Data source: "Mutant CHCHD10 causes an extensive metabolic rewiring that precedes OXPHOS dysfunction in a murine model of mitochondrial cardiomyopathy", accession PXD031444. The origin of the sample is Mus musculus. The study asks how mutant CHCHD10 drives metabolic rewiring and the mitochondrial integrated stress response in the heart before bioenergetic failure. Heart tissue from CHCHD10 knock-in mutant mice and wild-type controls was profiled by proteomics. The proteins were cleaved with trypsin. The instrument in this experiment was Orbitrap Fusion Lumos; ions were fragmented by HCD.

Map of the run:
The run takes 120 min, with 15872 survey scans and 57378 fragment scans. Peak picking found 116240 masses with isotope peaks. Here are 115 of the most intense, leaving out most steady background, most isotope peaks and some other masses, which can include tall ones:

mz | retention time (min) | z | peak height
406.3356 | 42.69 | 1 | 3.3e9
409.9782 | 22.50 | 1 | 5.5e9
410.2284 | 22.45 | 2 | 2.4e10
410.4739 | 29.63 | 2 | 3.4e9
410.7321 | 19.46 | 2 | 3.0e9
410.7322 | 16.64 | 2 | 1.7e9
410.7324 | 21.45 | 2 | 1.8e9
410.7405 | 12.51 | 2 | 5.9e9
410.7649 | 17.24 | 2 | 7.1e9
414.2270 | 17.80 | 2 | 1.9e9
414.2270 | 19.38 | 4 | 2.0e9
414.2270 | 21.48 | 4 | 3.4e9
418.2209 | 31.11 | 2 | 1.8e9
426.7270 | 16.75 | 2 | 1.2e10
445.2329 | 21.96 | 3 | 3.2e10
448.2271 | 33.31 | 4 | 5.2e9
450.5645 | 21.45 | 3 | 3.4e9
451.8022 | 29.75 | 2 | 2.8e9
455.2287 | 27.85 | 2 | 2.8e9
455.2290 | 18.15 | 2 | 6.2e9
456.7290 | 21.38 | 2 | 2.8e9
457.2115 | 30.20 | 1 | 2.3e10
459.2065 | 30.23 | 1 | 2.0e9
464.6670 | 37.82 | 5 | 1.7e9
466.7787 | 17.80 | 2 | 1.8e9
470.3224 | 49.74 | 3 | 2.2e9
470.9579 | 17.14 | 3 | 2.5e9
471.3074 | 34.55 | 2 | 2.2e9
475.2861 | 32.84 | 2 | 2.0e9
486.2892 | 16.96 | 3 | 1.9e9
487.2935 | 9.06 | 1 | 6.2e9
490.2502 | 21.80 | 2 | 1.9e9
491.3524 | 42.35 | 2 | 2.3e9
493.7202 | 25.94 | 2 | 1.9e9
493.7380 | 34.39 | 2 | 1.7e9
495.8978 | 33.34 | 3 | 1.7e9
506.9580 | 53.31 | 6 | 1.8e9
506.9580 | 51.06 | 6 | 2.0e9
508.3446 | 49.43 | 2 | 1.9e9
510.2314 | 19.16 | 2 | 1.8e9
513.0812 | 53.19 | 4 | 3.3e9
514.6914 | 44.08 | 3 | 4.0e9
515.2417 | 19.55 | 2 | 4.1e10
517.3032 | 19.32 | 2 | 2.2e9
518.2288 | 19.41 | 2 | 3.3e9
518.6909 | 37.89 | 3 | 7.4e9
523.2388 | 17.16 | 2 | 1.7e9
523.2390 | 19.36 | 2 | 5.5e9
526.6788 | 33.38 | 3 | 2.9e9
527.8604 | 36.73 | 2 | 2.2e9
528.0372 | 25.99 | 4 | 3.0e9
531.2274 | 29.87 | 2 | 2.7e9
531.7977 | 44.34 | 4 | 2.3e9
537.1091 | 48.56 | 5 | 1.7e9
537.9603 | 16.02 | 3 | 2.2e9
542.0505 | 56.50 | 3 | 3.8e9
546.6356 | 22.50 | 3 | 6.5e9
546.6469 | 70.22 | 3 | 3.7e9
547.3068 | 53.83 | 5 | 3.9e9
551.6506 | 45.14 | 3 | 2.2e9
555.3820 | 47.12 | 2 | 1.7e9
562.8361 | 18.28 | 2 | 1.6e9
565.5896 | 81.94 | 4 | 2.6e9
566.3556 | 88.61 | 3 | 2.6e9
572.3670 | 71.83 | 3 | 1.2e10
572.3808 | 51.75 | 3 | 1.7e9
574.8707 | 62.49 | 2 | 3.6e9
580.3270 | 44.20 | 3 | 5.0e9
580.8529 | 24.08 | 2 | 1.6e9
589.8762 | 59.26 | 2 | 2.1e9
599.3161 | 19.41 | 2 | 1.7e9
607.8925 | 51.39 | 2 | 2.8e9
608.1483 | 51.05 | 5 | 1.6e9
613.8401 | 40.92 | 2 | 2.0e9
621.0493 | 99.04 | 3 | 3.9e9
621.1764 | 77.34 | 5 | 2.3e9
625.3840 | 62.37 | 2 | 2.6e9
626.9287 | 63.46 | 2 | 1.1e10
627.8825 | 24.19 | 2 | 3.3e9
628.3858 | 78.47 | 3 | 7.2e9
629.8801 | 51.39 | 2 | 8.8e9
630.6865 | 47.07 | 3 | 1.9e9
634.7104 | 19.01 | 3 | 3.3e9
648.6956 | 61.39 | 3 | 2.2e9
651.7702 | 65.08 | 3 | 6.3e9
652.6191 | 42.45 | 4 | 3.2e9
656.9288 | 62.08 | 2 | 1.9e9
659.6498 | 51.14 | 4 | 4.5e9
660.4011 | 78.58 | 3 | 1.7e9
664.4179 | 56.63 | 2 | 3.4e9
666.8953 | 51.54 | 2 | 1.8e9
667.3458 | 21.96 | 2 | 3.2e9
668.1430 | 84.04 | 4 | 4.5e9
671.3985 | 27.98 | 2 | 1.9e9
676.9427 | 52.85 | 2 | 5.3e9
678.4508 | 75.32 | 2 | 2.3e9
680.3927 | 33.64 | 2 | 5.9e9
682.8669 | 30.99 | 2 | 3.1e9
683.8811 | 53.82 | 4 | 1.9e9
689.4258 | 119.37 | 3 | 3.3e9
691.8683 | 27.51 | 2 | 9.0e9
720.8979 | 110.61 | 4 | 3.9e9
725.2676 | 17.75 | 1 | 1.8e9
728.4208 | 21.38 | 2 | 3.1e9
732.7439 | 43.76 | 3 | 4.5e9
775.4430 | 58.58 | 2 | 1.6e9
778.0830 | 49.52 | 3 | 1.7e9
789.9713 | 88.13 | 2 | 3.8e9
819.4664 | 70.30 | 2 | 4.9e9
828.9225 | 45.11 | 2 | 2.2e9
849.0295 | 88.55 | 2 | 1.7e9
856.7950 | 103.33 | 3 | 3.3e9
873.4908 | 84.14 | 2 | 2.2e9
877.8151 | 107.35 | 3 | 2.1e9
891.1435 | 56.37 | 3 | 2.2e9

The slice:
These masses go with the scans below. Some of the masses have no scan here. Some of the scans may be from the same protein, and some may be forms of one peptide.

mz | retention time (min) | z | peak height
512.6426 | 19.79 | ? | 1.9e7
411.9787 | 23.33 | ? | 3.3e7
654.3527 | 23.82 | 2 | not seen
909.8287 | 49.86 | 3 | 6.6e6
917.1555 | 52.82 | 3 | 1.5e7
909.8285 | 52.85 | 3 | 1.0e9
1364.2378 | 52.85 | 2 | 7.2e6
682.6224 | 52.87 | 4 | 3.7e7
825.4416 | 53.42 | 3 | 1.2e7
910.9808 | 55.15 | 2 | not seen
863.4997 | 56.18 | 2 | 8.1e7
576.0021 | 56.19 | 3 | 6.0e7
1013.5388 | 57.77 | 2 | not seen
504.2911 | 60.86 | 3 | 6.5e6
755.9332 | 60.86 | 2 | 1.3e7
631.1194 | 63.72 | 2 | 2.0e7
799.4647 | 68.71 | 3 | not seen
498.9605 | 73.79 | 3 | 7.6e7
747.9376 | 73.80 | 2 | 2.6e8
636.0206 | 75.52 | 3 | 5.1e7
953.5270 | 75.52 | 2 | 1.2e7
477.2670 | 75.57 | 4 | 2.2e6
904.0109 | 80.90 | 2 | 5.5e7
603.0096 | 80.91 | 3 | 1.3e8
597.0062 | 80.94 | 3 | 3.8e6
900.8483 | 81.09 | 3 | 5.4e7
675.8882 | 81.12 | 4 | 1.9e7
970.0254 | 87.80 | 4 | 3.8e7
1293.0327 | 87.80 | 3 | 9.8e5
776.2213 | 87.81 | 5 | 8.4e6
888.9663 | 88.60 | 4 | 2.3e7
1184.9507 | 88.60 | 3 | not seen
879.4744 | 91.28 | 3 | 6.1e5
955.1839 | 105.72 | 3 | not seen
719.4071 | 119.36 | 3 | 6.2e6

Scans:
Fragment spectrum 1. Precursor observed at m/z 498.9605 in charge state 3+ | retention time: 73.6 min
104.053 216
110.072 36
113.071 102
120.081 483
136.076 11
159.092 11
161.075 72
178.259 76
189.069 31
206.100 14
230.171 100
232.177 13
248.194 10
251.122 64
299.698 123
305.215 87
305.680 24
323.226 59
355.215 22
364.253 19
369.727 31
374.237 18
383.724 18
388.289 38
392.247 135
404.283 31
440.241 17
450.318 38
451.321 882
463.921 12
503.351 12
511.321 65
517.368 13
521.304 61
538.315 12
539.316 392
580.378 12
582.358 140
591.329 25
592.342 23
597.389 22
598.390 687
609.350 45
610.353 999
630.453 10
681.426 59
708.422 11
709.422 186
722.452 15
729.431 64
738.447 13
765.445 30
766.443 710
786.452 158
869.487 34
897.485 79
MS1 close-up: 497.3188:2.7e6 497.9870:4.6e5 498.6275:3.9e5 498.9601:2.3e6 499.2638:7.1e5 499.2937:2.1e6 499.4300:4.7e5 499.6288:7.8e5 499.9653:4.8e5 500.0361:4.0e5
Fragment matches: 451.321 is y1, 598.390 is y2, 299.698 is y2^2+, 729.431 is y3, 786.452 is y4, 392.247 is b1, 539.316 is b2, 610.353 is b3, 709.422 is b4, 766.443 is b5, 897.485 is b6, 580.378 is y2-18, 521.304 is b2-18, 592.342 is b3-18, 364.253 is a1, 511.321 is a2, 582.358 is a3, 681.426 is a4, 738.447 is a5, 869.487 is a6, 161.075 is internal GM-28, 189.069 is internal GM, 104.053 is immonium M, 120.081 is immonium F, 305.215 is tag ion
Possible identities:
1. [TMTpro]-SFAVGMFK[TMTpro] (confidence 99%)
Source protein: Very long-chain specific acyl-CoA dehydrogenase, mitochondrial (Acadvl, P50544)

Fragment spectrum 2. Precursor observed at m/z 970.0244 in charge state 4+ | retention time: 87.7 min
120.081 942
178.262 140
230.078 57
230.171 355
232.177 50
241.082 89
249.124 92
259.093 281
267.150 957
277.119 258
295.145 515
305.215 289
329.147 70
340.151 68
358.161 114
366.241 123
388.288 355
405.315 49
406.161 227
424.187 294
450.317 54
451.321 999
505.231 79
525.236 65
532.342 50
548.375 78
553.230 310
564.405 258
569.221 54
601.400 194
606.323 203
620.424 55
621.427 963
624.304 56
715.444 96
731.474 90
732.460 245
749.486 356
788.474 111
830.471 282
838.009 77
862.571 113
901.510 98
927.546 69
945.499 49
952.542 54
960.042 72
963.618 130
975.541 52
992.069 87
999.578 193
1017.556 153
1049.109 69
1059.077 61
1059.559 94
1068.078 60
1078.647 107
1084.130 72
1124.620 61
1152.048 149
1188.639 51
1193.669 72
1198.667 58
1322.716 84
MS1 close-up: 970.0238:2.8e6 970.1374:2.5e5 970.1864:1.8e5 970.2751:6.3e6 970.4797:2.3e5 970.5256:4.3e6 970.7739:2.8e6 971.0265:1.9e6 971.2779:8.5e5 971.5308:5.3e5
Fragment matches: 451.321 is y1, 564.405 is y2, 621.427 is y3, 749.486 is y4, 862.571 is y5, 963.618 is y6, 1078.647 is y7, 1193.669 is y8, 1322.716 is y9, 927.546 is y11^2+, 992.069 is y12^2+, 1084.130 is y14^2+, 1198.667 is y16^2+, 999.578 is y19^3+, 295.145 is b2, 424.187 is b3, 553.230 is b4, 731.474 is y4-18, 732.460 is y4-17, 267.150 is a2, 525.236 is a4, 230.078 is internal ND, 241.082 is internal EE-18, 249.124 is internal FE-28, 259.093 is internal EE, 277.119 is internal FE, 329.147 is internal VND, 340.151 is internal EEV-18, 358.161 is internal EEV, 406.161 is internal FEE, 505.231 is internal FEEV, 601.400 is internal PAK[TMTpro], 715.444 is internal PAK[TMTpro]N, 830.471 is internal PAK[TMTpro]ND, 901.510 is internal PAK[TMTpro]NDA, 120.081 is immonium F, 305.215 is tag ion
Possible identities:
1. FFEEVNDPAK[TMTpro]NDALEK[TMTpro]VEDDTLQGLK[TMTpro] (confidence 99%)
Source protein: Very long-chain specific acyl-CoA dehydrogenase, mitochondrial (Acadvl, P50544)

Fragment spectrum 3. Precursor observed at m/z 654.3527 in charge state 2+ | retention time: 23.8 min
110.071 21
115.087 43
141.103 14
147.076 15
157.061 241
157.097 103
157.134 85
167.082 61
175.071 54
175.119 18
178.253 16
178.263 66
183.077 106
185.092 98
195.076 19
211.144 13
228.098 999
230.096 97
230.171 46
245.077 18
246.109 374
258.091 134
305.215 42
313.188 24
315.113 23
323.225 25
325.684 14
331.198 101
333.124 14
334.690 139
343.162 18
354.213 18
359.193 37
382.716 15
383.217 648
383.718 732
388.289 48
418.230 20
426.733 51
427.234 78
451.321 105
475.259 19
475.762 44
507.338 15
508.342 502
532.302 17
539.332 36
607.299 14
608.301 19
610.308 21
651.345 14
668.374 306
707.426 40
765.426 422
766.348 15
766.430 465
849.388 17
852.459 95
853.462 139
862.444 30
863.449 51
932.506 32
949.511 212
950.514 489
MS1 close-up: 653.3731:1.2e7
Fragment matches: 451.321 is y1, 508.342 is y2, 668.374 is y3, 765.426 is y4, 852.459 is y5, 426.733 is y5^2+, 949.511 is y6, 475.259 is y6^2+, 175.071 is b2, 246.109 is b3, 359.193 is b4, 651.345 is y3-17, 157.061 is b2-18, 228.098 is b3-18, 147.076 is a2, 331.198 is a4, 157.097 is internal PS-28, 167.082 is internal PS-18, 185.092 is internal PS, 211.144 is internal IP, 230.096 is internal PC[Carbamidomethyl]-28, 258.091 is internal PC[Carbamidomethyl], 315.113 is internal PC[Carbamidomethyl]G, 305.215 is tag ion
Possible identities:
1. SSAIPSPC[Carbamidomethyl]GK[TMTpro] (confidence 99%)
Source protein: Very long-chain specific acyl-CoA dehydrogenase, mitochondrial (Acadvl, P50544)

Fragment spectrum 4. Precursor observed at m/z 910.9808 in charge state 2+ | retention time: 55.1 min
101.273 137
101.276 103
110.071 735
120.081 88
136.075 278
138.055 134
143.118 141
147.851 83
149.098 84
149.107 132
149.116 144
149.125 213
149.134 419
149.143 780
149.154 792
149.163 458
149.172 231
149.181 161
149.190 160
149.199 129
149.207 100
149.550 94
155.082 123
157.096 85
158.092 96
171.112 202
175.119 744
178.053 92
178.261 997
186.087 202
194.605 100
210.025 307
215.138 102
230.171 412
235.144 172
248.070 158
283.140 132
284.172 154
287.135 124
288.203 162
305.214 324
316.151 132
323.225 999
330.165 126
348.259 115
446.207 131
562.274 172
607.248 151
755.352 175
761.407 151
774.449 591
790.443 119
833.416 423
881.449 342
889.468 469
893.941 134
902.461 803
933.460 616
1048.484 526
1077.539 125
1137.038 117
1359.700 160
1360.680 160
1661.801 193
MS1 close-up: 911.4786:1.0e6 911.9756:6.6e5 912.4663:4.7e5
Fragment matches: no assignments
Possible identities: not identified

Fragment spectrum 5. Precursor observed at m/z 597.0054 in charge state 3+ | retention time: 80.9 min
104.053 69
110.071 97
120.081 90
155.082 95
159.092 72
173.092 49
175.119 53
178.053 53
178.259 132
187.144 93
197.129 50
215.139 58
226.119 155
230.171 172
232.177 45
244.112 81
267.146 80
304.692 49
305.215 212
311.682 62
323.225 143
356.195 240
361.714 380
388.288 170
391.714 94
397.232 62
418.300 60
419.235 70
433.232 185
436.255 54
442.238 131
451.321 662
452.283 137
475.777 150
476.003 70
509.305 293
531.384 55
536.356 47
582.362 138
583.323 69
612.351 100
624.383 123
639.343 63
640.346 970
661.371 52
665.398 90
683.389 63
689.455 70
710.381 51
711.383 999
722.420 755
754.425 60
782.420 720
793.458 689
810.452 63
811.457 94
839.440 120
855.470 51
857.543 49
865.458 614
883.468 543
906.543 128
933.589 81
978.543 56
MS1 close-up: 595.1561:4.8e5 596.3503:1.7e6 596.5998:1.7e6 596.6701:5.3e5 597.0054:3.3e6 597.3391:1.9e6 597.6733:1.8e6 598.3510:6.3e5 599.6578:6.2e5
Fragment matches: 451.321 is y1, 582.362 is y2, 665.398 is y3, 722.420 is y4, 361.714 is y4^2+, 793.458 is y5, 397.232 is y5^2+, 906.543 is y6, 452.283 is b1, 509.305 is b2, 640.346 is b3, 711.383 is b4, 782.420 is b5, 883.468 is b6, 865.458 is b6-18, 978.543 is b7-18, 612.351 is a3, 683.389 is a4, 754.425 is a5, 855.470 is a6, 155.082 is internal AT-18, 173.092 is internal AT, 187.144 is internal TL-28, 197.129 is internal TL-18, 215.139 is internal TL, 104.053 is immonium M, 120.081 is immonium F, 305.215 is tag ion
Possible identities:
1. [TMTpro]-FGMAATLAGT[Dehydrated]MK[TMTpro] (confidence 90%)
Source protein: Very long-chain specific acyl-CoA dehydrogenase, mitochondrial (Acadvl, P50544)

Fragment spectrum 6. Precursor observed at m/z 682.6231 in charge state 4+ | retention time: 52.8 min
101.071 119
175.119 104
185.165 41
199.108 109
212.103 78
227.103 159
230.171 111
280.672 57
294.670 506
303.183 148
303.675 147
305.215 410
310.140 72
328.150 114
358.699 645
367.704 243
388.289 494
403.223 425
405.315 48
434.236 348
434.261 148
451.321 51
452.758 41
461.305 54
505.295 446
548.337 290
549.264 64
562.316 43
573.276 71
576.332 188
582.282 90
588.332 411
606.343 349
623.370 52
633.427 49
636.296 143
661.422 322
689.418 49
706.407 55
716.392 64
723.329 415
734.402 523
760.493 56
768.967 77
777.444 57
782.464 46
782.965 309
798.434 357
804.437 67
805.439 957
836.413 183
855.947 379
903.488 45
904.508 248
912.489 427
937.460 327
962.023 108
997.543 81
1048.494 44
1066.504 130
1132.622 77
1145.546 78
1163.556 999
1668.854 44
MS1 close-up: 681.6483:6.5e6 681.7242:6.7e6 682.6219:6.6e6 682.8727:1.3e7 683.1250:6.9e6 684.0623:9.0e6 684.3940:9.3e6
Fragment matches: 175.119 is y1, 434.236 is y4, 549.264 is y5, 636.296 is y6, 723.329 is y7, 836.413 is y8, 937.460 is y9, 1066.504 is y10, 1163.556 is y11, 582.282 is y11^2+, 798.434 is y12^2+, 855.947 is y13^2+, 912.489 is y14^2+, 962.023 is y15^2+, 997.543 is y16^2+, 434.261 is b1, 505.295 is b2, 606.343 is b3, 734.402 is b4, 805.439 is b5, 904.508 is b6, 1132.622 is b8, 782.965 is b9^2+, 310.140 is y6-17^2+, 1048.494 is y10-18, 1145.546 is y11-18, 573.276 is y11-18^2+, 903.488 is y14-18^2+, 588.332 is b3-18, 716.392 is b4-18, 706.407 is a4, 777.444 is a5, 199.108 is internal PE-28, 227.103 is internal PE, 328.150 is internal PET, 548.337 is internal DK[TMTpro], 661.422 is internal LDK[TMTpro], 760.493 is internal VLDK[TMTpro], 101.071 is immonium Q, 305.215 is tag ion
Possible identities:
1. [TMTpro]-EATQAVLDK[TMTpro]PETLSSDASTR (confidence 99%)
Source protein: Very long-chain specific acyl-CoA dehydrogenase, mitochondrial (Acadvl, P50544)

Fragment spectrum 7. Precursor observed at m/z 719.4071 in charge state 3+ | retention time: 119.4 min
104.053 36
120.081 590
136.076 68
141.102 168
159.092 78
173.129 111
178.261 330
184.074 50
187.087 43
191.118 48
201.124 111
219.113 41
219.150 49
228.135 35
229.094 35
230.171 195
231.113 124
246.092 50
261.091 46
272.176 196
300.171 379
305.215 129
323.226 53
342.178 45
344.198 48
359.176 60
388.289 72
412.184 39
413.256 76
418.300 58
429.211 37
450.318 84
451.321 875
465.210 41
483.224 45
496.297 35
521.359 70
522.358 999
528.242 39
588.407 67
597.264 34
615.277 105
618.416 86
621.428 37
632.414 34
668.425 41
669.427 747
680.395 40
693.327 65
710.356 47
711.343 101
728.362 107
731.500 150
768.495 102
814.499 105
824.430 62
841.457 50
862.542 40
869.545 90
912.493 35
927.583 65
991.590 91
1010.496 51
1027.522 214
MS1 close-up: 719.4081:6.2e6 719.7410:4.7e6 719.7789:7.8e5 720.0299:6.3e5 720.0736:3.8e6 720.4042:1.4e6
Fragment matches: 451.321 is y1, 522.358 is y2, 669.427 is y3, 768.495 is y4, 869.545 is y5, 300.171 is b2, 413.256 is b3, 841.457 is b8, 912.493 is b9, 1027.522 is b10, 711.343 is b7-17, 824.430 is b8-17, 1010.496 is b10-17, 272.176 is a2, 173.129 is internal IS-28, 191.118 is internal FA-28, 201.124 is internal IS, 219.113 is internal FA, 228.135 is internal GGL, 229.094 is internal NGG, 342.178 is internal NGGL, 120.081 is immonium F, 159.092 is immonium W, 305.215 is tag ion
Possible identities:
1. IWISNGGLADIFTVFAK[TMTpro] (confidence 99%)
Source protein: Very long-chain specific acyl-CoA dehydrogenase, mitochondrial (Acadvl, P50544)

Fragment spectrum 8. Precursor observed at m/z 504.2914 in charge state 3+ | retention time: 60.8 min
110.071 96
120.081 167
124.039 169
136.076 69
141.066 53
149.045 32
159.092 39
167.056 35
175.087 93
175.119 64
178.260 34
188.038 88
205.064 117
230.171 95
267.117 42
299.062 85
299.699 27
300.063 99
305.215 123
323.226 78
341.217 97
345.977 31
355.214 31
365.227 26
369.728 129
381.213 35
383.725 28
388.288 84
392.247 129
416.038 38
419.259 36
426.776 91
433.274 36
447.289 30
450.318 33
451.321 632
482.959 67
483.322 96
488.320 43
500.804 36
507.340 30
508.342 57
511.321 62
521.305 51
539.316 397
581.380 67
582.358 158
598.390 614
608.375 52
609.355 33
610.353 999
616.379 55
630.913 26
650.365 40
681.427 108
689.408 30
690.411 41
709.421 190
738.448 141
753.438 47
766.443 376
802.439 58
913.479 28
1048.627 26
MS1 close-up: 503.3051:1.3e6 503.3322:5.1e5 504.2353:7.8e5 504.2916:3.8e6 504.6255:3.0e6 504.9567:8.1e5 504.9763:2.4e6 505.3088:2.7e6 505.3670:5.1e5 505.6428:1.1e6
Compared with scan 1, the neutral mass is about 15.99 Da heavier. Shared peaks include that scan's b1, b2, b3, b4, b5, y1, y2 and y2^2+. Moved by the same mass: that scan's b6 to 913.479, y4 to 802.439.
Fragment matches: 451.321 is y1, 598.390 is y2, 299.699 is y2^2+, 802.439 is y4, 392.247 is b1, 539.316 is b2, 610.353 is b3, 709.421 is b4, 766.443 is b5, 913.479 is b6, 521.305 is b2-18, 511.321 is a2, 582.358 is a3, 681.427 is a4, 738.448 is a5, 482.959 is precursor-64^3+, 205.064 is internal GM[Oxidation], 120.081 is immonium F, 305.215 is tag ion
Possible identities:
1. [TMTpro]-SFAVGM[Oxidation]FK[TMTpro] (confidence 99%)
Source protein: Very long-chain specific acyl-CoA dehydrogenase, mitochondrial (Acadvl, P50544)

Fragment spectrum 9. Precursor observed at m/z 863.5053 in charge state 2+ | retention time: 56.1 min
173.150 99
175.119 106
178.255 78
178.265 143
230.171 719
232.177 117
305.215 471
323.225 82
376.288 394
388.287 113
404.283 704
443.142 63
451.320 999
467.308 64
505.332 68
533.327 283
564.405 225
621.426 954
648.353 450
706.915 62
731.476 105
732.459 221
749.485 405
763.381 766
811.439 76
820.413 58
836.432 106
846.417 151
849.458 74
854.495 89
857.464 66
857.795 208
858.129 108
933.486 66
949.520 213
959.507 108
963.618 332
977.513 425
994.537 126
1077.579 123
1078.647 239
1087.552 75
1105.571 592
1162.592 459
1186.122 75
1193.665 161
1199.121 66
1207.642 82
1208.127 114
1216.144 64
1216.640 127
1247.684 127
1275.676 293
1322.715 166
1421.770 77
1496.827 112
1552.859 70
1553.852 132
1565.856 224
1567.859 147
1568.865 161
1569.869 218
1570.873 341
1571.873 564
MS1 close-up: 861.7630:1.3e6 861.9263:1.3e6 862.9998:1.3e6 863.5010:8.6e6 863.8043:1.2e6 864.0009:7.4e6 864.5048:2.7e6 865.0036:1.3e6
Against scan 2, the neutral mass is about 2151.07 Da lighter. The peaks in common include scan 2's y1, y2, y3, y4, y6, y7, y8 and y9.
Fragment matches: 451.320 is y1, 564.405 is y2, 621.426 is y3, 749.485 is y4, 963.618 is y6, 1078.647 is y7, 1193.665 is y8, 1322.715 is y9, 404.283 is b1, 533.327 is b2, 648.353 is b3, 763.381 is b4, 977.513 is b6, 1105.571 is b7, 1162.592 is b8, 1275.676 is b9, 731.476 is y4-18, 732.459 is y4-17, 846.417 is b5-18, 959.507 is b6-18, 1087.552 is b7-18, 376.288 is a1, 505.332 is a2, 949.520 is a6, 1077.579 is a7, 1247.684 is a9, 854.495 is precursor-18^2+, 305.215 is tag ion
Possible identities:
1. [TMTpro]-VEDDTLQGLK[TMTpro] (confidence 90%)
Source protein: Very long-chain specific acyl-CoA dehydrogenase, mitochondrial (Acadvl, P50544)

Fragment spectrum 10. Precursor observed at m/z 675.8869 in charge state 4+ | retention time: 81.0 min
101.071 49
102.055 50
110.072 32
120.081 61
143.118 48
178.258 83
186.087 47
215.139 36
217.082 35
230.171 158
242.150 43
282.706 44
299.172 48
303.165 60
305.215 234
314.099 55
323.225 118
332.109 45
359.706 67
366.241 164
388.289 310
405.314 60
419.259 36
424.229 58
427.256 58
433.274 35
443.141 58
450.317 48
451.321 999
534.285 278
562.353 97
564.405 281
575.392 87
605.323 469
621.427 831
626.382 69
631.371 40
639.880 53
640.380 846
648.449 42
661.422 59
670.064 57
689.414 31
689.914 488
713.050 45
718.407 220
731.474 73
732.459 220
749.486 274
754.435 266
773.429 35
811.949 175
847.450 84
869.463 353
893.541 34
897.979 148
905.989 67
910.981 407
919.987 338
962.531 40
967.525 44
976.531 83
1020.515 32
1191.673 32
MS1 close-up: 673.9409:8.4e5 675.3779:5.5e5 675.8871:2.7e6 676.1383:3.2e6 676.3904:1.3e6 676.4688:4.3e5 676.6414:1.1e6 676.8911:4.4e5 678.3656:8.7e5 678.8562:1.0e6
Against scan 9, the neutral mass is about 974.52 Da heavier. Shared peaks include scan 9's y1, y2, y3 and y4.
Fragment matches: 451.321 is y1, 564.405 is y2, 282.706 is y2^2+, 621.427 is y3, 749.486 is y4, 419.259 is b1, 534.285 is b2, 605.323 is b3, 718.407 is b4, 847.450 is b5, 640.380 is b6^2+, 689.914 is b7^2+, 754.435 is b8^2+, 811.949 is b9^2+, 869.463 is b10^2+, 919.987 is b11^2+, 976.531 is b12^2+, 731.474 is y4-18, 732.459 is y4-17, 631.371 is b6-18^2+, 910.981 is b11-18^2+, 967.525 is b12-18^2+, 186.087 is internal QG, 215.139 is internal TL, 217.082 is internal DT, 242.150 is internal LQ, 299.172 is internal LQG, 314.099 is internal DDT-18, 332.109 is internal DDT, 562.353 is internal EK[TMTpro], 661.422 is internal EK[TMTpro]V, 101.071 is immonium Q, 102.055 is immonium E, 305.215 is tag ion
Possible identities:
1. [TMTpro]-NDALEK[TMTpro]VEDDTLQGLK[TMTpro] (confidence 99%)
Source protein: Very long-chain specific acyl-CoA dehydrogenase, mitochondrial (Acadvl, P50544)

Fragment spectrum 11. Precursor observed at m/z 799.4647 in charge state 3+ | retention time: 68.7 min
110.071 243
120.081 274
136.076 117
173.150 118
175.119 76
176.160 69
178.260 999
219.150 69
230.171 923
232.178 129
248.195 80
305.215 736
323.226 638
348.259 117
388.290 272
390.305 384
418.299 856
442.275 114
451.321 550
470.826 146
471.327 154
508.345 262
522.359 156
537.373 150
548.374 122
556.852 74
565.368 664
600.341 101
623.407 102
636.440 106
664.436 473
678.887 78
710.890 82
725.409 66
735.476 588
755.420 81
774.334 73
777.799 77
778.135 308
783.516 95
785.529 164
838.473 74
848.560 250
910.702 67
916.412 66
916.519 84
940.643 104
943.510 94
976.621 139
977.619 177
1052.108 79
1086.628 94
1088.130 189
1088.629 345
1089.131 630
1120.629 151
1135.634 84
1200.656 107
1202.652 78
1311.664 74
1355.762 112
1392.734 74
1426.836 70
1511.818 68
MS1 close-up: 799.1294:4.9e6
Fragment matches: 451.321 is y1, 508.345 is y2, 940.643 is y3, 470.826 is y3^2+, 418.299 is b1, 565.368 is b2, 664.436 is b3, 735.476 is b4, 848.560 is b5, 976.621 is b6, 1355.762 is y7-64, 390.305 is a1, 537.373 is a2, 636.440 is a3, 777.799 is precursor-64^3+, 120.081 is immonium F, 305.215 is tag ion, 471.327 is y3^2+ isotope, 778.135 is precursor-64^3+ isotope, 977.619 is b6 isotope
Possible identities:
1. [TMTpro]-LFVALQGC[Carbamidomethyl]M[Oxidation]DK[TMTpro]GK[TMTpro] as its M+1 isotope (confidence 99%)
Source protein: Very long-chain specific acyl-CoA dehydrogenase, mitochondrial (Acadvl, P50544)

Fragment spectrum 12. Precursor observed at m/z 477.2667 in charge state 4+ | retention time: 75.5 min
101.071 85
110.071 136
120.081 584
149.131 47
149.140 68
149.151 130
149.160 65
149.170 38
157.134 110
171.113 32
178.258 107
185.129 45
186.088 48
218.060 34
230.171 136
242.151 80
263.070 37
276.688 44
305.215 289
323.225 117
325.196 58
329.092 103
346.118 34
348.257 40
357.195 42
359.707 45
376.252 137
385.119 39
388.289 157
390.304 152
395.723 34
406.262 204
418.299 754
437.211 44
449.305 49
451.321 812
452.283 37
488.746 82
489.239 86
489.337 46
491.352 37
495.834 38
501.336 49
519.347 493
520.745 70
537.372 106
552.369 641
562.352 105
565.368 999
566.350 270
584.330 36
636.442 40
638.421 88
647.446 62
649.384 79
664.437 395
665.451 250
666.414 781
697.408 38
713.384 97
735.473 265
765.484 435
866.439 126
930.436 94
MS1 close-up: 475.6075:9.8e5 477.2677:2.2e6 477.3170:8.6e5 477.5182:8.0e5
Fragment matches: 451.321 is y1, 566.350 is y2, 713.384 is y3, 357.195 is y3^2+, 437.211 is y4^2+, 930.436 is y5, 418.299 is b1, 565.368 is b2, 664.437 is b3, 735.473 is b4, 649.384 is y3-64, 325.196 is y3-64^2+, 866.439 is y5-64, 520.745 is y6-18^2+, 390.304 is a1, 537.372 is a2, 636.442 is a3, 157.134 is internal AL-28, 171.113 is internal VA, 185.129 is internal AL, 186.088 is internal QG, 218.060 is internal GC[Carbamidomethyl], 242.151 is internal LQ, 263.070 is internal M[Oxidation]D, 346.118 is internal QGC[Carbamidomethyl], 101.071 is immonium Q, 120.081 is immonium F, 305.215 is tag ion
Possible identities:
1. [TMTpro]-LFVALQGC[Carbamidomethyl]M[Oxidation]DK[TMTpro] (confidence 99%)
Source protein: Very long-chain specific acyl-CoA dehydrogenase, mitochondrial (Acadvl, P50544)

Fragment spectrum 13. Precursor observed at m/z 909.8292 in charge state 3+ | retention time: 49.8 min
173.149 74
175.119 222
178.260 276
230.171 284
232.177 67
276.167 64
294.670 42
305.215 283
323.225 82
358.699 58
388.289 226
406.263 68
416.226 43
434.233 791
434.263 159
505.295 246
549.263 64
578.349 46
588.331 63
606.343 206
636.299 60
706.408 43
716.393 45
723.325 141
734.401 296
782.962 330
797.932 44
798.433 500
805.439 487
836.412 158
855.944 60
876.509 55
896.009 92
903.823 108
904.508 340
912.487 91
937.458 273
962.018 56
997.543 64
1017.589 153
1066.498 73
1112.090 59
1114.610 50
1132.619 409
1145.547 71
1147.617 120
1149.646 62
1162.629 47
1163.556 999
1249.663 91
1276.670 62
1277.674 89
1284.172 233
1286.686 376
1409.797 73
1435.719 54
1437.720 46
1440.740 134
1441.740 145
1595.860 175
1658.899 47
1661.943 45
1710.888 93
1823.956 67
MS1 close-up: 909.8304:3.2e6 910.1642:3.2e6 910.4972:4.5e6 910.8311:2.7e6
Same neutral mass as scan 6, at another charge, but 3 min earlier. The peaks in common include that scan's y9, y10, y11, y12^2+, y13^2+, y14^2+, y15^2+ and y16^2+.
Fragment matches: 175.119 is y1, 276.167 is y2, 434.233 is y4, 549.263 is y5, 636.299 is y6, 723.325 is y7, 836.412 is y8, 937.458 is y9, 1066.498 is y10, 1163.556 is y11, 1595.860 is y12, 798.433 is y12^2+, 1710.888 is y13, 855.944 is y13^2+, 1823.956 is y14, 912.487 is y14^2+, 962.018 is y15^2+, 997.543 is y16^2+, 1112.090 is y18^2+, 434.263 is b1, 505.295 is b2, 606.343 is b3, 734.401 is b4, 805.439 is b5, 904.508 is b6, 1017.589 is b7, 1132.619 is b8, 782.962 is b9^2+, 896.009 is b11^2+, 1147.617 is b16^2+, 416.226 is y4-18, 1145.547 is y11-18, 588.331 is b3-18, 716.393 is b4-18, 1114.610 is b8-18, 406.263 is a1, 578.349 is a3, 706.408 is a4, 876.509 is a6, 903.823 is precursor-18^3+, 305.215 is tag ion
Possible identities:
1. [TMTpro]-EATQAVLDK[TMTpro]PETLSSDASTR (confidence 99%)
Source protein: Very long-chain specific acyl-CoA dehydrogenase, mitochondrial (Acadvl, P50544)

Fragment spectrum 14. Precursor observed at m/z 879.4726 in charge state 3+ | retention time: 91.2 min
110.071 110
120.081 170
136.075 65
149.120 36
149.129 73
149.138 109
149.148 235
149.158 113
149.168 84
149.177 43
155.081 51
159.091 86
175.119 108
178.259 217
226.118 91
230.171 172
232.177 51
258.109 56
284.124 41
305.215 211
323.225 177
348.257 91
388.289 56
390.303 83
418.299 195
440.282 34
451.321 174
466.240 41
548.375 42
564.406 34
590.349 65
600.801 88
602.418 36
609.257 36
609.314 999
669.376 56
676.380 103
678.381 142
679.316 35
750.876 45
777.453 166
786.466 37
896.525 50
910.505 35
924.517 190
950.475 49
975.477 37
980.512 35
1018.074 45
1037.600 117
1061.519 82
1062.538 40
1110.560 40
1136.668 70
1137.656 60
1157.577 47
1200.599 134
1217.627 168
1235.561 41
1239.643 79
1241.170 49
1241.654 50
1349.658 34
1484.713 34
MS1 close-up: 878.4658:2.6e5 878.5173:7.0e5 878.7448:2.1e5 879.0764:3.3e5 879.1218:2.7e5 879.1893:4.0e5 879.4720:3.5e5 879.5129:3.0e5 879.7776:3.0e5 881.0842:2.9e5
Fragment matches: 175.119 is y1, 466.240 is y3, 676.380 is y5, 1217.627 is y9, 609.314 is y9^2+, 750.876 is y12^2+, 418.299 is b1, 678.381 is b3, 777.453 is b4, 924.517 is b5, 1037.600 is b6, 1136.668 is b7, 975.477 is y7-17, 1200.599 is y9-17, 600.801 is y9-17^2+, 390.303 is a1, 896.525 is a5, 226.118 is internal PQ, 284.124 is internal PAD, 120.081 is immonium F, 136.075 is immonium Y, 305.215 is tag ion
Possible identities:
1. [TMTpro]-IMEVFLVPADPQC[Carbamidomethyl]RPIQYR (confidence 99%)
Source protein: Ubiquitin carboxyl-terminal hydrolase 4 (Usp4, P35123)

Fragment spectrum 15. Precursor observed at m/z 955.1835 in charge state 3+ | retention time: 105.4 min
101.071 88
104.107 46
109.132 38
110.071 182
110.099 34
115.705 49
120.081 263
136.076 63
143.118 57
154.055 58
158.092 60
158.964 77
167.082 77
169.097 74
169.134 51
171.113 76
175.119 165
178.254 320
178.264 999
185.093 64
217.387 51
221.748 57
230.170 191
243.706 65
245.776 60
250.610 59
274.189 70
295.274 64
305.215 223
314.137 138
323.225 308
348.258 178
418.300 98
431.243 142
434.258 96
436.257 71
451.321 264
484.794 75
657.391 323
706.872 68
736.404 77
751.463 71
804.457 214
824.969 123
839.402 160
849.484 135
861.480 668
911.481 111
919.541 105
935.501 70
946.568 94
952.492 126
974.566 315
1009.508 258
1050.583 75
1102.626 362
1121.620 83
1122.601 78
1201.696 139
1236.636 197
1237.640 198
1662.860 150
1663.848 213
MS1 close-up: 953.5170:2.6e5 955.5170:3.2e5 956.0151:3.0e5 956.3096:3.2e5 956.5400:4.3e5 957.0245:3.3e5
Fragment matches: 175.119 is y1, 839.402 is y7, 952.492 is y8, 1009.508 is y9, 1122.601 is y10, 1236.636 is y12, 1662.860 is y16, 657.391 is b4, 804.457 is b5, 861.480 is b6, 974.566 is b7, 1102.626 is b8, 1201.696 is b9, 158.092 is y1-17, 946.568 is a7, 314.137 is internal PSE, 101.071 is immonium Q, 120.081 is immonium F, 136.076 is immonium Y, 305.215 is tag ion, 1237.640 is y12 isotope
Possible identities:
1. [TMTpro]-E[Dehydrated]LGAFGLQVPSELGGLGLSNTQYAR (confidence 30%)
2. anything else (confidence 70%)
Source protein: Very long-chain specific acyl-CoA dehydrogenase, mitochondrial (Acadvl, P50544), if the peptide is right

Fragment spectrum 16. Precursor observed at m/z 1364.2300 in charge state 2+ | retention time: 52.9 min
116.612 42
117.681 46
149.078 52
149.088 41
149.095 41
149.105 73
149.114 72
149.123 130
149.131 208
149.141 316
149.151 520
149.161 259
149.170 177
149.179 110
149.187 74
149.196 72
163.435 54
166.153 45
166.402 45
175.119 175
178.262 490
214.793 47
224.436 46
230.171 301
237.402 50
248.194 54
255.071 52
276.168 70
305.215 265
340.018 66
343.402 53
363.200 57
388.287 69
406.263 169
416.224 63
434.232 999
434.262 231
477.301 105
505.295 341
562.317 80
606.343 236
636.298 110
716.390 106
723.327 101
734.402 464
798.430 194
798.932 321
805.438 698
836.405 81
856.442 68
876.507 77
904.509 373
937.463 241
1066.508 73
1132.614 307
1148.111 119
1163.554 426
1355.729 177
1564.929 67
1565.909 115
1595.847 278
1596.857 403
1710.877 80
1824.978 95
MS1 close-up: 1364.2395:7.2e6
The same neutral mass as scan 6, at another charge and at about the same time. Recurring here: scan 6's y4, y6, y7, y8, y9, y10, y11 and y12^2+.
Fragment matches: 175.119 is y1, 276.168 is y2, 363.200 is y3, 434.232 is y4, 636.298 is y6, 723.327 is y7, 836.405 is y8, 937.463 is y9, 1066.508 is y10, 1163.554 is y11, 1595.847 is y12, 798.430 is y12^2+, 1710.877 is y13, 434.262 is b1, 505.295 is b2, 606.343 is b3, 734.402 is b4, 805.438 is b5, 904.509 is b6, 1132.614 is b8, 1564.929 is b9, 416.224 is y4-18, 716.390 is b4-18, 406.263 is a1, 477.301 is a2, 876.507 is a6, 1355.729 is precursor-17^2+, 305.215 is tag ion, 798.932 is y12^2+ isotope, 1596.857 is y12 isotope
Possible identities:
1. [TMTpro]-EATQAVLDK[TMTpro]PETLSSDASTR (confidence 90%)
Source protein: Very long-chain specific acyl-CoA dehydrogenase, mitochondrial (Acadvl, P50544)

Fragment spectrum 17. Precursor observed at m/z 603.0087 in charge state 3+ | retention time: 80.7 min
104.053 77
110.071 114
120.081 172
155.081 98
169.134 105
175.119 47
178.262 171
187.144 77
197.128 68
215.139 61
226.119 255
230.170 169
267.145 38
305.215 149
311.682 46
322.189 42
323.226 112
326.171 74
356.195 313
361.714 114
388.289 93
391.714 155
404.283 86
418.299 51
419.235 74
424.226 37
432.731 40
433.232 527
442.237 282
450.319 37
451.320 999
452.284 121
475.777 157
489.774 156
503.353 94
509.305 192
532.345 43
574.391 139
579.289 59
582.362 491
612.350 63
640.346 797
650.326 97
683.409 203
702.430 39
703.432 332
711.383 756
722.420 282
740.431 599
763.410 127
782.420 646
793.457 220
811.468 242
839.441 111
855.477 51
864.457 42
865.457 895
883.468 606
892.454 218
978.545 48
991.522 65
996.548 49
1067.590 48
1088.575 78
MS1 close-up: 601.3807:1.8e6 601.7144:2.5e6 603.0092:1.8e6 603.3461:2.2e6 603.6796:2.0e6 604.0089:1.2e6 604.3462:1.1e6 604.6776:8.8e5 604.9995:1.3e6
Against scan 5, this peptide measures about 18.01 Da heavier. Recurring here: scan 5's b1, b2, b3, b4, b5, b6, y1 and y2. Moved by the same mass: that scan's y3 to 683.409, y4 to 740.431, y5 to 811.468.
Fragment matches: 451.320 is y1, 582.362 is y2, 683.409 is y3, 740.431 is y4, 811.468 is y5, 452.284 is b1, 509.305 is b2, 640.346 is b3, 711.383 is b4, 782.420 is b5, 883.468 is b6, 996.548 is b7, 1067.590 is b8, 722.420 is y4-18, 361.714 is y4-18^2+, 793.457 is y5-18, 865.457 is b6-18, 978.545 is b7-18, 612.350 is a3, 855.477 is a6, 187.144 is internal TL-28, 197.128 is internal TL-18, 215.139 is internal TL, 104.053 is immonium M, 120.081 is immonium F, 305.215 is tag ion
Possible identities:
1. [TMTpro]-FGMAATLAGTMK[TMTpro] (confidence 99%)
Source protein: Very long-chain specific acyl-CoA dehydrogenase, mitochondrial (Acadvl, P50544)

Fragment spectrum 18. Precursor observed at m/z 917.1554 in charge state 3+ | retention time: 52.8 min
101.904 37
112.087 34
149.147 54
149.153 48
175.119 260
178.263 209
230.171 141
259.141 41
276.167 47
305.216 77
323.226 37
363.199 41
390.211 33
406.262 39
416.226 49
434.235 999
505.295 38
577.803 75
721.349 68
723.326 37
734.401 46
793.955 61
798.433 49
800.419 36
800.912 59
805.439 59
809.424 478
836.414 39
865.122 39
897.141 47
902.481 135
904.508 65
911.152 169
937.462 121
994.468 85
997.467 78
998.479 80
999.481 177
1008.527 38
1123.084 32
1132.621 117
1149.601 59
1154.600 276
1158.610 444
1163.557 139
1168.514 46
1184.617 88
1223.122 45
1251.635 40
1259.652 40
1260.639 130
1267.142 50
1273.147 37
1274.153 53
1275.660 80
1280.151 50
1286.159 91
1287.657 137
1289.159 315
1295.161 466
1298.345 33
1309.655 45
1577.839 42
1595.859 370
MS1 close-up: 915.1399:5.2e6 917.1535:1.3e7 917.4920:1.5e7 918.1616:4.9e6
Relative to scan 13, this peptide measures about 21.98 Da heavier. Recurring here: that scan's y2, y4, y7, y8, y9, y11, y12 and y12^2+. Shifted by that mass, divided by the ion's charge: scan 13's b8 to 1154.600, b9^2+ to 793.955, b16^2+ to 1158.610, y16^2+ to 1008.527, y18^2+ to 1123.084.
Fragment matches: 175.119 is y1, 276.167 is y2, 363.199 is y3, 434.235 is y4, 723.326 is y7, 836.414 is y8, 937.462 is y9, 1163.557 is y11, 1595.859 is y12, 798.433 is y12^2+, 1008.527 is y16^2+, 1123.084 is y18^2+, 505.295 is b2, 734.401 is b4, 805.439 is b5, 904.508 is b6, 1154.600 is b8, 793.955 is b9^2+, 1158.610 is b16^2+, 259.141 is y2-17, 416.226 is y4-18, 1577.839 is y12-18, 1149.601 is b16-18^2+, 406.262 is a1, 911.152 is precursor-18^3+, 112.087 is immonium R-17, 305.216 is tag ion
Possible identities:
1. [TMTpro]-EATQAVLDK[TMTpro]PETLSSDASTR, carrying a sodium ion in place of a proton (+21.982 Da) at an undetermined site (confidence 90%)
Source protein: Very long-chain specific acyl-CoA dehydrogenase, mitochondrial (Acadvl, P50544)

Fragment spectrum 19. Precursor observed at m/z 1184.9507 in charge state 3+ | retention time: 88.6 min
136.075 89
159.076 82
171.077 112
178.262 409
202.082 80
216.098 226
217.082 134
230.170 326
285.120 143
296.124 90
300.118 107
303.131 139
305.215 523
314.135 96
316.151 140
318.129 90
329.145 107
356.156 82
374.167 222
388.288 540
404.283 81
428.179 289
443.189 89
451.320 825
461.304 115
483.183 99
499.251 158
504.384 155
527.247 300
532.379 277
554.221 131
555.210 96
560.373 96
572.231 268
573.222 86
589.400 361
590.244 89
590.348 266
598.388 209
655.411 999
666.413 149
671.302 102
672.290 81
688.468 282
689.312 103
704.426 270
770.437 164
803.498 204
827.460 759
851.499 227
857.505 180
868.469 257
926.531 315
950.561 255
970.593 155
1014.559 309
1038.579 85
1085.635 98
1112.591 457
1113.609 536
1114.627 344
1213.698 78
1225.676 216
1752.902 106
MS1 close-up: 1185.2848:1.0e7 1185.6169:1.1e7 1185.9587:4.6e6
Fragment matches: 451.320 is y1, 598.388 is y2, 655.411 is y3, 770.437 is y4, 827.460 is y5, 926.531 is y6, 1112.591 is y8, 1225.676 is y9, 159.076 is b2, 374.167 is b4, 590.244 is b6, 689.312 is b7, 356.156 is b4-18, 443.189 is b5-18, 572.231 is b6-18, 671.302 is b7-18, 672.290 is b7-17, 285.120 is internal SNT-18, 296.124 is internal PSE-18, 300.118 is internal TSE-18, 303.131 is internal SNT, 314.135 is internal PSE, 316.151 is internal SEV, 318.129 is internal TSE, 329.145 is internal VGDG, 428.179 is internal PSEN, 527.247 is internal PSENV, 589.400 is internal GVK[TMTpro], 688.468 is internal GVK[TMTpro]V, 704.426 is internal DGVK[TMTpro], 136.075 is immonium Y, 305.215 is tag ion
Possible identities:
1. ASNTSEVYFDGVK[TMTpro]VPSENVLGEVGDGFK[TMTpro] (confidence 90%)
Source protein: Very long-chain specific acyl-CoA dehydrogenase, mitochondrial (Acadvl, P50544)

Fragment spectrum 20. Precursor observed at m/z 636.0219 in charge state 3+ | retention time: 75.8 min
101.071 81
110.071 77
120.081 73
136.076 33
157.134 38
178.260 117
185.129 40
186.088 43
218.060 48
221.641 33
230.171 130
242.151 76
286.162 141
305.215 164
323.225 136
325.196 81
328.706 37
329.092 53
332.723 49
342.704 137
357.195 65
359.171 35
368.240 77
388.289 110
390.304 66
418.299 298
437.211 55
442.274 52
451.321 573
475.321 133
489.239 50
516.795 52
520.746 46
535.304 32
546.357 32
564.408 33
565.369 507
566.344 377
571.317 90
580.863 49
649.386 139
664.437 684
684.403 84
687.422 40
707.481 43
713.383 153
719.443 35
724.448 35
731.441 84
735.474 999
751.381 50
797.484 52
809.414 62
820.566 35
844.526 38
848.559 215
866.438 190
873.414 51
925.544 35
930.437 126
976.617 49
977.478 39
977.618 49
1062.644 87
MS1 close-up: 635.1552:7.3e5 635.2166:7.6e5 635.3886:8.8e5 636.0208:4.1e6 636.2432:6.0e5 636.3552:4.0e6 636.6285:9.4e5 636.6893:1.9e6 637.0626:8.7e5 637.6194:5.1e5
Same neutral mass as scan 12, in a different charge state and at about the same time. Recurring here: that scan's b3, b4, y1, y2, y3, y3^2+, y4^2+ and y5.
Fragment matches: 451.321 is y1, 566.344 is y2, 713.383 is y3, 357.195 is y3^2+, 873.414 is y4, 437.211 is y4^2+, 930.437 is y5, 418.299 is b1, 565.369 is b2, 664.437 is b3, 735.474 is b4, 848.559 is b5, 976.617 is b6, 649.386 is y3-64, 325.196 is y3-64^2+, 809.414 is y4-64, 866.438 is y5-64, 520.746 is y6-18^2+, 390.304 is a1, 707.481 is a4, 820.566 is a5, 157.134 is internal AL-28, 185.129 is internal AL, 186.088 is internal QG, 218.060 is internal GC[Carbamidomethyl], 242.151 is internal LQ, 101.071 is immonium Q, 120.081 is immonium F, 305.215 is tag ion, 977.618 is b6 isotope
Possible identities:
1. [TMTpro]-LFVALQGC[Carbamidomethyl]M[Oxidation]DK[TMTpro] (confidence 99%)
Source protein: Very long-chain specific acyl-CoA dehydrogenase, mitochondrial (Acadvl, P50544)

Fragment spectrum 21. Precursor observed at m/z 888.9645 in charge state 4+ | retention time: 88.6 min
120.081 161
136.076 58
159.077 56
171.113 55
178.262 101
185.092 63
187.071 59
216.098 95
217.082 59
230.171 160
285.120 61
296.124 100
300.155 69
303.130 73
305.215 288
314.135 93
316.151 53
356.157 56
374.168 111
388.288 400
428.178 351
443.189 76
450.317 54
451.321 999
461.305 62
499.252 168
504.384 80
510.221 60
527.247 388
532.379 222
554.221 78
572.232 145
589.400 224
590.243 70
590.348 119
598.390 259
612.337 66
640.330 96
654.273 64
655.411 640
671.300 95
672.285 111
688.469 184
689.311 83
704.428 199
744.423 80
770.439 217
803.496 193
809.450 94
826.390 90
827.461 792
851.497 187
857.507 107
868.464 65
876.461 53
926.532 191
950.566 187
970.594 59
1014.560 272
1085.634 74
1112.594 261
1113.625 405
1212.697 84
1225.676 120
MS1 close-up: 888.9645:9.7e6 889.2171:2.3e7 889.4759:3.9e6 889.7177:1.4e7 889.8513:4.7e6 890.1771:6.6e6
Same neutral mass as scan 19, at another charge and at about the same time. Shared peaks include scan 19's y1, y2, y3, y4, y5, y6, y8 and y9.
Fragment matches: 451.321 is y1, 598.390 is y2, 655.411 is y3, 770.439 is y4, 827.461 is y5, 926.532 is y6, 1112.594 is y8, 1225.676 is y9, 876.461 is y14^2+, 159.077 is b2, 374.168 is b4, 590.243 is b6, 689.311 is b7, 809.450 is y5-18, 356.157 is b4-18, 443.189 is b5-18, 572.232 is b6-18, 671.300 is b7-18, 672.285 is b7-17, 171.113 is internal LG, 185.092 is internal PS, 187.071 is internal GE, 216.098 is internal NT, 217.082 is internal SE, 285.120 is internal SNT-18, 296.124 is internal PSE-18, 300.155 is internal LGE, 303.130 is internal SNT, 314.135 is internal PSE, 316.151 is internal SEV, 428.178 is internal PSEN, 504.384 is internal VK[TMTpro]-28, 527.247 is internal PSENV, 532.379 is internal VK[TMTpro], 589.400 is internal GVK[TMTpro], 640.330 is internal PSENVL, 688.469 is internal GVK[TMTpro]V, 704.428 is internal DGVK[TMTpro], 120.081 is immonium F, 136.076 is immonium Y, 305.215 is tag ion
Possible identities:
1. ASNTSEVYFDGVK[TMTpro]VPSENVLGEVGDGFK[TMTpro] (confidence 90%)
Source protein: Very long-chain specific acyl-CoA dehydrogenase, mitochondrial (Acadvl, P50544)

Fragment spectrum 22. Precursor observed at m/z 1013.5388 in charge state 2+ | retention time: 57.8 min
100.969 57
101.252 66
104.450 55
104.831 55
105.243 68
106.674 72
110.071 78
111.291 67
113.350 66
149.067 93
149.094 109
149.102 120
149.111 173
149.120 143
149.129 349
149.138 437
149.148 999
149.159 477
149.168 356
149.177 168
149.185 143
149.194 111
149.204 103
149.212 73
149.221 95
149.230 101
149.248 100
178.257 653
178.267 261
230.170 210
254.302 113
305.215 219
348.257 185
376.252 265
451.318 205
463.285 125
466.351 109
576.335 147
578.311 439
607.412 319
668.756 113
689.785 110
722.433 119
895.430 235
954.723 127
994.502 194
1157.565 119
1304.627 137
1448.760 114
Fragment matches: 451.318 is y1, 607.412 is y3, 722.433 is y4, 1448.760 is y10, 376.252 is b1, 463.285 is b2, 578.311 is b3, 895.430 is b6, 994.502 is b7, 1157.565 is b8, 1304.627 is b9, 348.257 is a1, 305.215 is tag ion
Possible identities:
1. [TMTpro]-ASN[Deamidated]TSEVYFDGVK[TMTpro] (confidence 99%)
Source protein: Very long-chain specific acyl-CoA dehydrogenase, mitochondrial (Acadvl, P50544)

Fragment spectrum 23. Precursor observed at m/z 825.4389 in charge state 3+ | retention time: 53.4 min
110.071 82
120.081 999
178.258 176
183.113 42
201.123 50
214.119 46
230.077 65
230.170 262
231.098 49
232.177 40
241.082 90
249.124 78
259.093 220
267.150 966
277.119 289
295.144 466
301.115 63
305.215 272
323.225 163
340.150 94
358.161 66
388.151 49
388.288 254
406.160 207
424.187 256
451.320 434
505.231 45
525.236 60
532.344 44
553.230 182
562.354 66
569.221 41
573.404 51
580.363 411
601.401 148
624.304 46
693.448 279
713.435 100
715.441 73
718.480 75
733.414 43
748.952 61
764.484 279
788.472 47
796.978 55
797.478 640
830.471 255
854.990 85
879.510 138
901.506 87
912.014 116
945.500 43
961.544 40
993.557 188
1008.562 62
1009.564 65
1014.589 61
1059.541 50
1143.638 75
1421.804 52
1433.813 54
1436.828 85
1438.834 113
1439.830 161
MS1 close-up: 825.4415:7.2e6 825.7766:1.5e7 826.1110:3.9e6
Against scan 2, this peptide measures about 1402.77 Da lighter. Recurring here: scan 2's b2, b3, b4 and y1.
Fragment matches: 451.320 is y1, 580.363 is y2, 693.448 is y3, 764.484 is y4, 879.510 is y5, 993.557 is y6, 713.435 is y7^2+, 748.952 is y8^2+, 797.478 is y9^2+, 854.990 is y10^2+, 912.014 is y11^2+, 961.544 is y12^2+, 295.144 is b2, 424.187 is b3, 553.230 is b4, 562.354 is y2-18, 788.472 is y9-18^2+, 267.150 is a2, 525.236 is a4, 214.119 is internal VN, 230.077 is internal ND, 231.098 is internal EE-28, 241.082 is internal EE-18, 249.124 is internal FE-28, 259.093 is internal EE, 277.119 is internal FE, 301.115 is internal NDA, 340.150 is internal EEV-18, 358.161 is internal EEV, 388.151 is internal FEE-18, 406.160 is internal FEE, 505.231 is internal FEEV, 601.401 is internal PAK[TMTpro], 715.441 is internal PAK[TMTpro]N, 733.414 is internal AK[TMTpro]ND, 830.471 is internal PAK[TMTpro]ND, 901.506 is internal PAK[TMTpro]NDA, 120.081 is immonium F, 305.215 is tag ion
Possible identities:
1. FFEEVNDPAK[TMTpro]NDALEK[TMTpro] (confidence 99%)
Source protein: Very long-chain specific acyl-CoA dehydrogenase, mitochondrial (Acadvl, P50544)

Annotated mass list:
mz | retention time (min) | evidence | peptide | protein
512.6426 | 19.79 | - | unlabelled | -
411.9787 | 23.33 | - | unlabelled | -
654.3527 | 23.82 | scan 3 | SSAIPSPC[Carbamidomethyl]GK[TMTpro] | Acadvl
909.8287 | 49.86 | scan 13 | [TMTpro]-EATQAVLDK[TMTpro]PETLSSDASTR | Acadvl
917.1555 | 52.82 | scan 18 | [TMTpro]-EATQAVLDK[TMTpro]PETLSSDASTR with a sodium ion in place of a proton (+21.982 Da); the site is not settled | Acadvl
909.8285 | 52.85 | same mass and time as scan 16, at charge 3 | [TMTpro]-EATQAVLDK[TMTpro]PETLSSDASTR | Acadvl
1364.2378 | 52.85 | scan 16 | [TMTpro]-EATQAVLDK[TMTpro]PETLSSDASTR | Acadvl
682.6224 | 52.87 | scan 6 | [TMTpro]-EATQAVLDK[TMTpro]PETLSSDASTR | Acadvl
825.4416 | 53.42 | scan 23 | FFEEVNDPAK[TMTpro]NDALEK[TMTpro] | Acadvl
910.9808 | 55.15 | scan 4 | unlabelled | -
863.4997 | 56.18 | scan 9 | [TMTpro]-VEDDTLQGLK[TMTpro] | Acadvl
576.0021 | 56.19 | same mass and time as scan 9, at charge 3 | [TMTpro]-VEDDTLQGLK[TMTpro] | Acadvl
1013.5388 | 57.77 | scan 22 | [TMTpro]-ASN[Deamidated]TSEVYFDGVK[TMTpro] | Acadvl
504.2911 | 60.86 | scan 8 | [TMTpro]-SFAVGM[Oxidation]FK[TMTpro] | Acadvl
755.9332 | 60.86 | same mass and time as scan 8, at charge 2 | [TMTpro]-SFAVGM[Oxidation]FK[TMTpro] | Acadvl
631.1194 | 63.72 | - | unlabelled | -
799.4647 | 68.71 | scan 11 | [TMTpro]-LFVALQGC[Carbamidomethyl]M[Oxidation]DK[TMTpro]GK[TMTpro] as its M+1 isotope | Acadvl
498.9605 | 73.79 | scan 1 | [TMTpro]-SFAVGMFK[TMTpro] | Acadvl
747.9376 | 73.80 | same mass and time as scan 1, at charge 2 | [TMTpro]-SFAVGMFK[TMTpro] | Acadvl
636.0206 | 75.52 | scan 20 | [TMTpro]-LFVALQGC[Carbamidomethyl]M[Oxidation]DK[TMTpro] | Acadvl
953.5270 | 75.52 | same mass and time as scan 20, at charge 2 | [TMTpro]-LFVALQGC[Carbamidomethyl]M[Oxidation]DK[TMTpro] | Acadvl
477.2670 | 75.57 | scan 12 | [TMTpro]-LFVALQGC[Carbamidomethyl]M[Oxidation]DK[TMTpro] | Acadvl
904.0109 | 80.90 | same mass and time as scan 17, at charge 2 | [TMTpro]-FGMAATLAGTMK[TMTpro] | Acadvl
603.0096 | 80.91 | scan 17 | [TMTpro]-FGMAATLAGTMK[TMTpro] | Acadvl
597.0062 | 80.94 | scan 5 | [TMTpro]-FGMAATLAGT[Dehydrated]MK[TMTpro] | Acadvl
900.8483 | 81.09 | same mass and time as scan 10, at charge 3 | [TMTpro]-NDALEK[TMTpro]VEDDTLQGLK[TMTpro] | Acadvl
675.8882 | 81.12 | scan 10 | [TMTpro]-NDALEK[TMTpro]VEDDTLQGLK[TMTpro] | Acadvl
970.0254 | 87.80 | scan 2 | FFEEVNDPAK[TMTpro]NDALEK[TMTpro]VEDDTLQGLK[TMTpro] | Acadvl
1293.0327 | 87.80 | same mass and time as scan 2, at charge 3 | FFEEVNDPAK[TMTpro]NDALEK[TMTpro]VEDDTLQGLK[TMTpro] | Acadvl
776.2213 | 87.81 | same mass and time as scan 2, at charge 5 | FFEEVNDPAK[TMTpro]NDALEK[TMTpro]VEDDTLQGLK[TMTpro] | Acadvl
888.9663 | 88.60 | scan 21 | ASNTSEVYFDGVK[TMTpro]VPSENVLGEVGDGFK[TMTpro] | Acadvl
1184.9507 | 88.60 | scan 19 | ASNTSEVYFDGVK[TMTpro]VPSENVLGEVGDGFK[TMTpro] | Acadvl
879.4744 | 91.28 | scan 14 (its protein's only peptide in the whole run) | [TMTpro]-IMEVFLVPADPQC[Carbamidomethyl]RPIQYR | Usp4 (rests on one peptide)
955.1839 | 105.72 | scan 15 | [TMTpro]-E[Dehydrated]LGAFGLQVPSELGGLGLSNTQYAR (only a guess) | Acadvl, if the peptide is right
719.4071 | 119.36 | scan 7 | IWISNGGLADIFTVFAK[TMTpro] | Acadvl

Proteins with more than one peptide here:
- Scans 1, 2, 3, 5, 6, 7, 8, 9, 10, 11, 12, 13, 16, 17, 18, 19, 20, 21, 22 and 23: 13 peptides of Very long-chain specific acyl-CoA dehydrogenase, mitochondrial (Acadvl, P50544). These scans cover residues 44-63, 73-80, 113-138, 231-240, 249-265, 305-332, 343-354 and 471-483 of its 656 residues. Scan 15 may belong here too.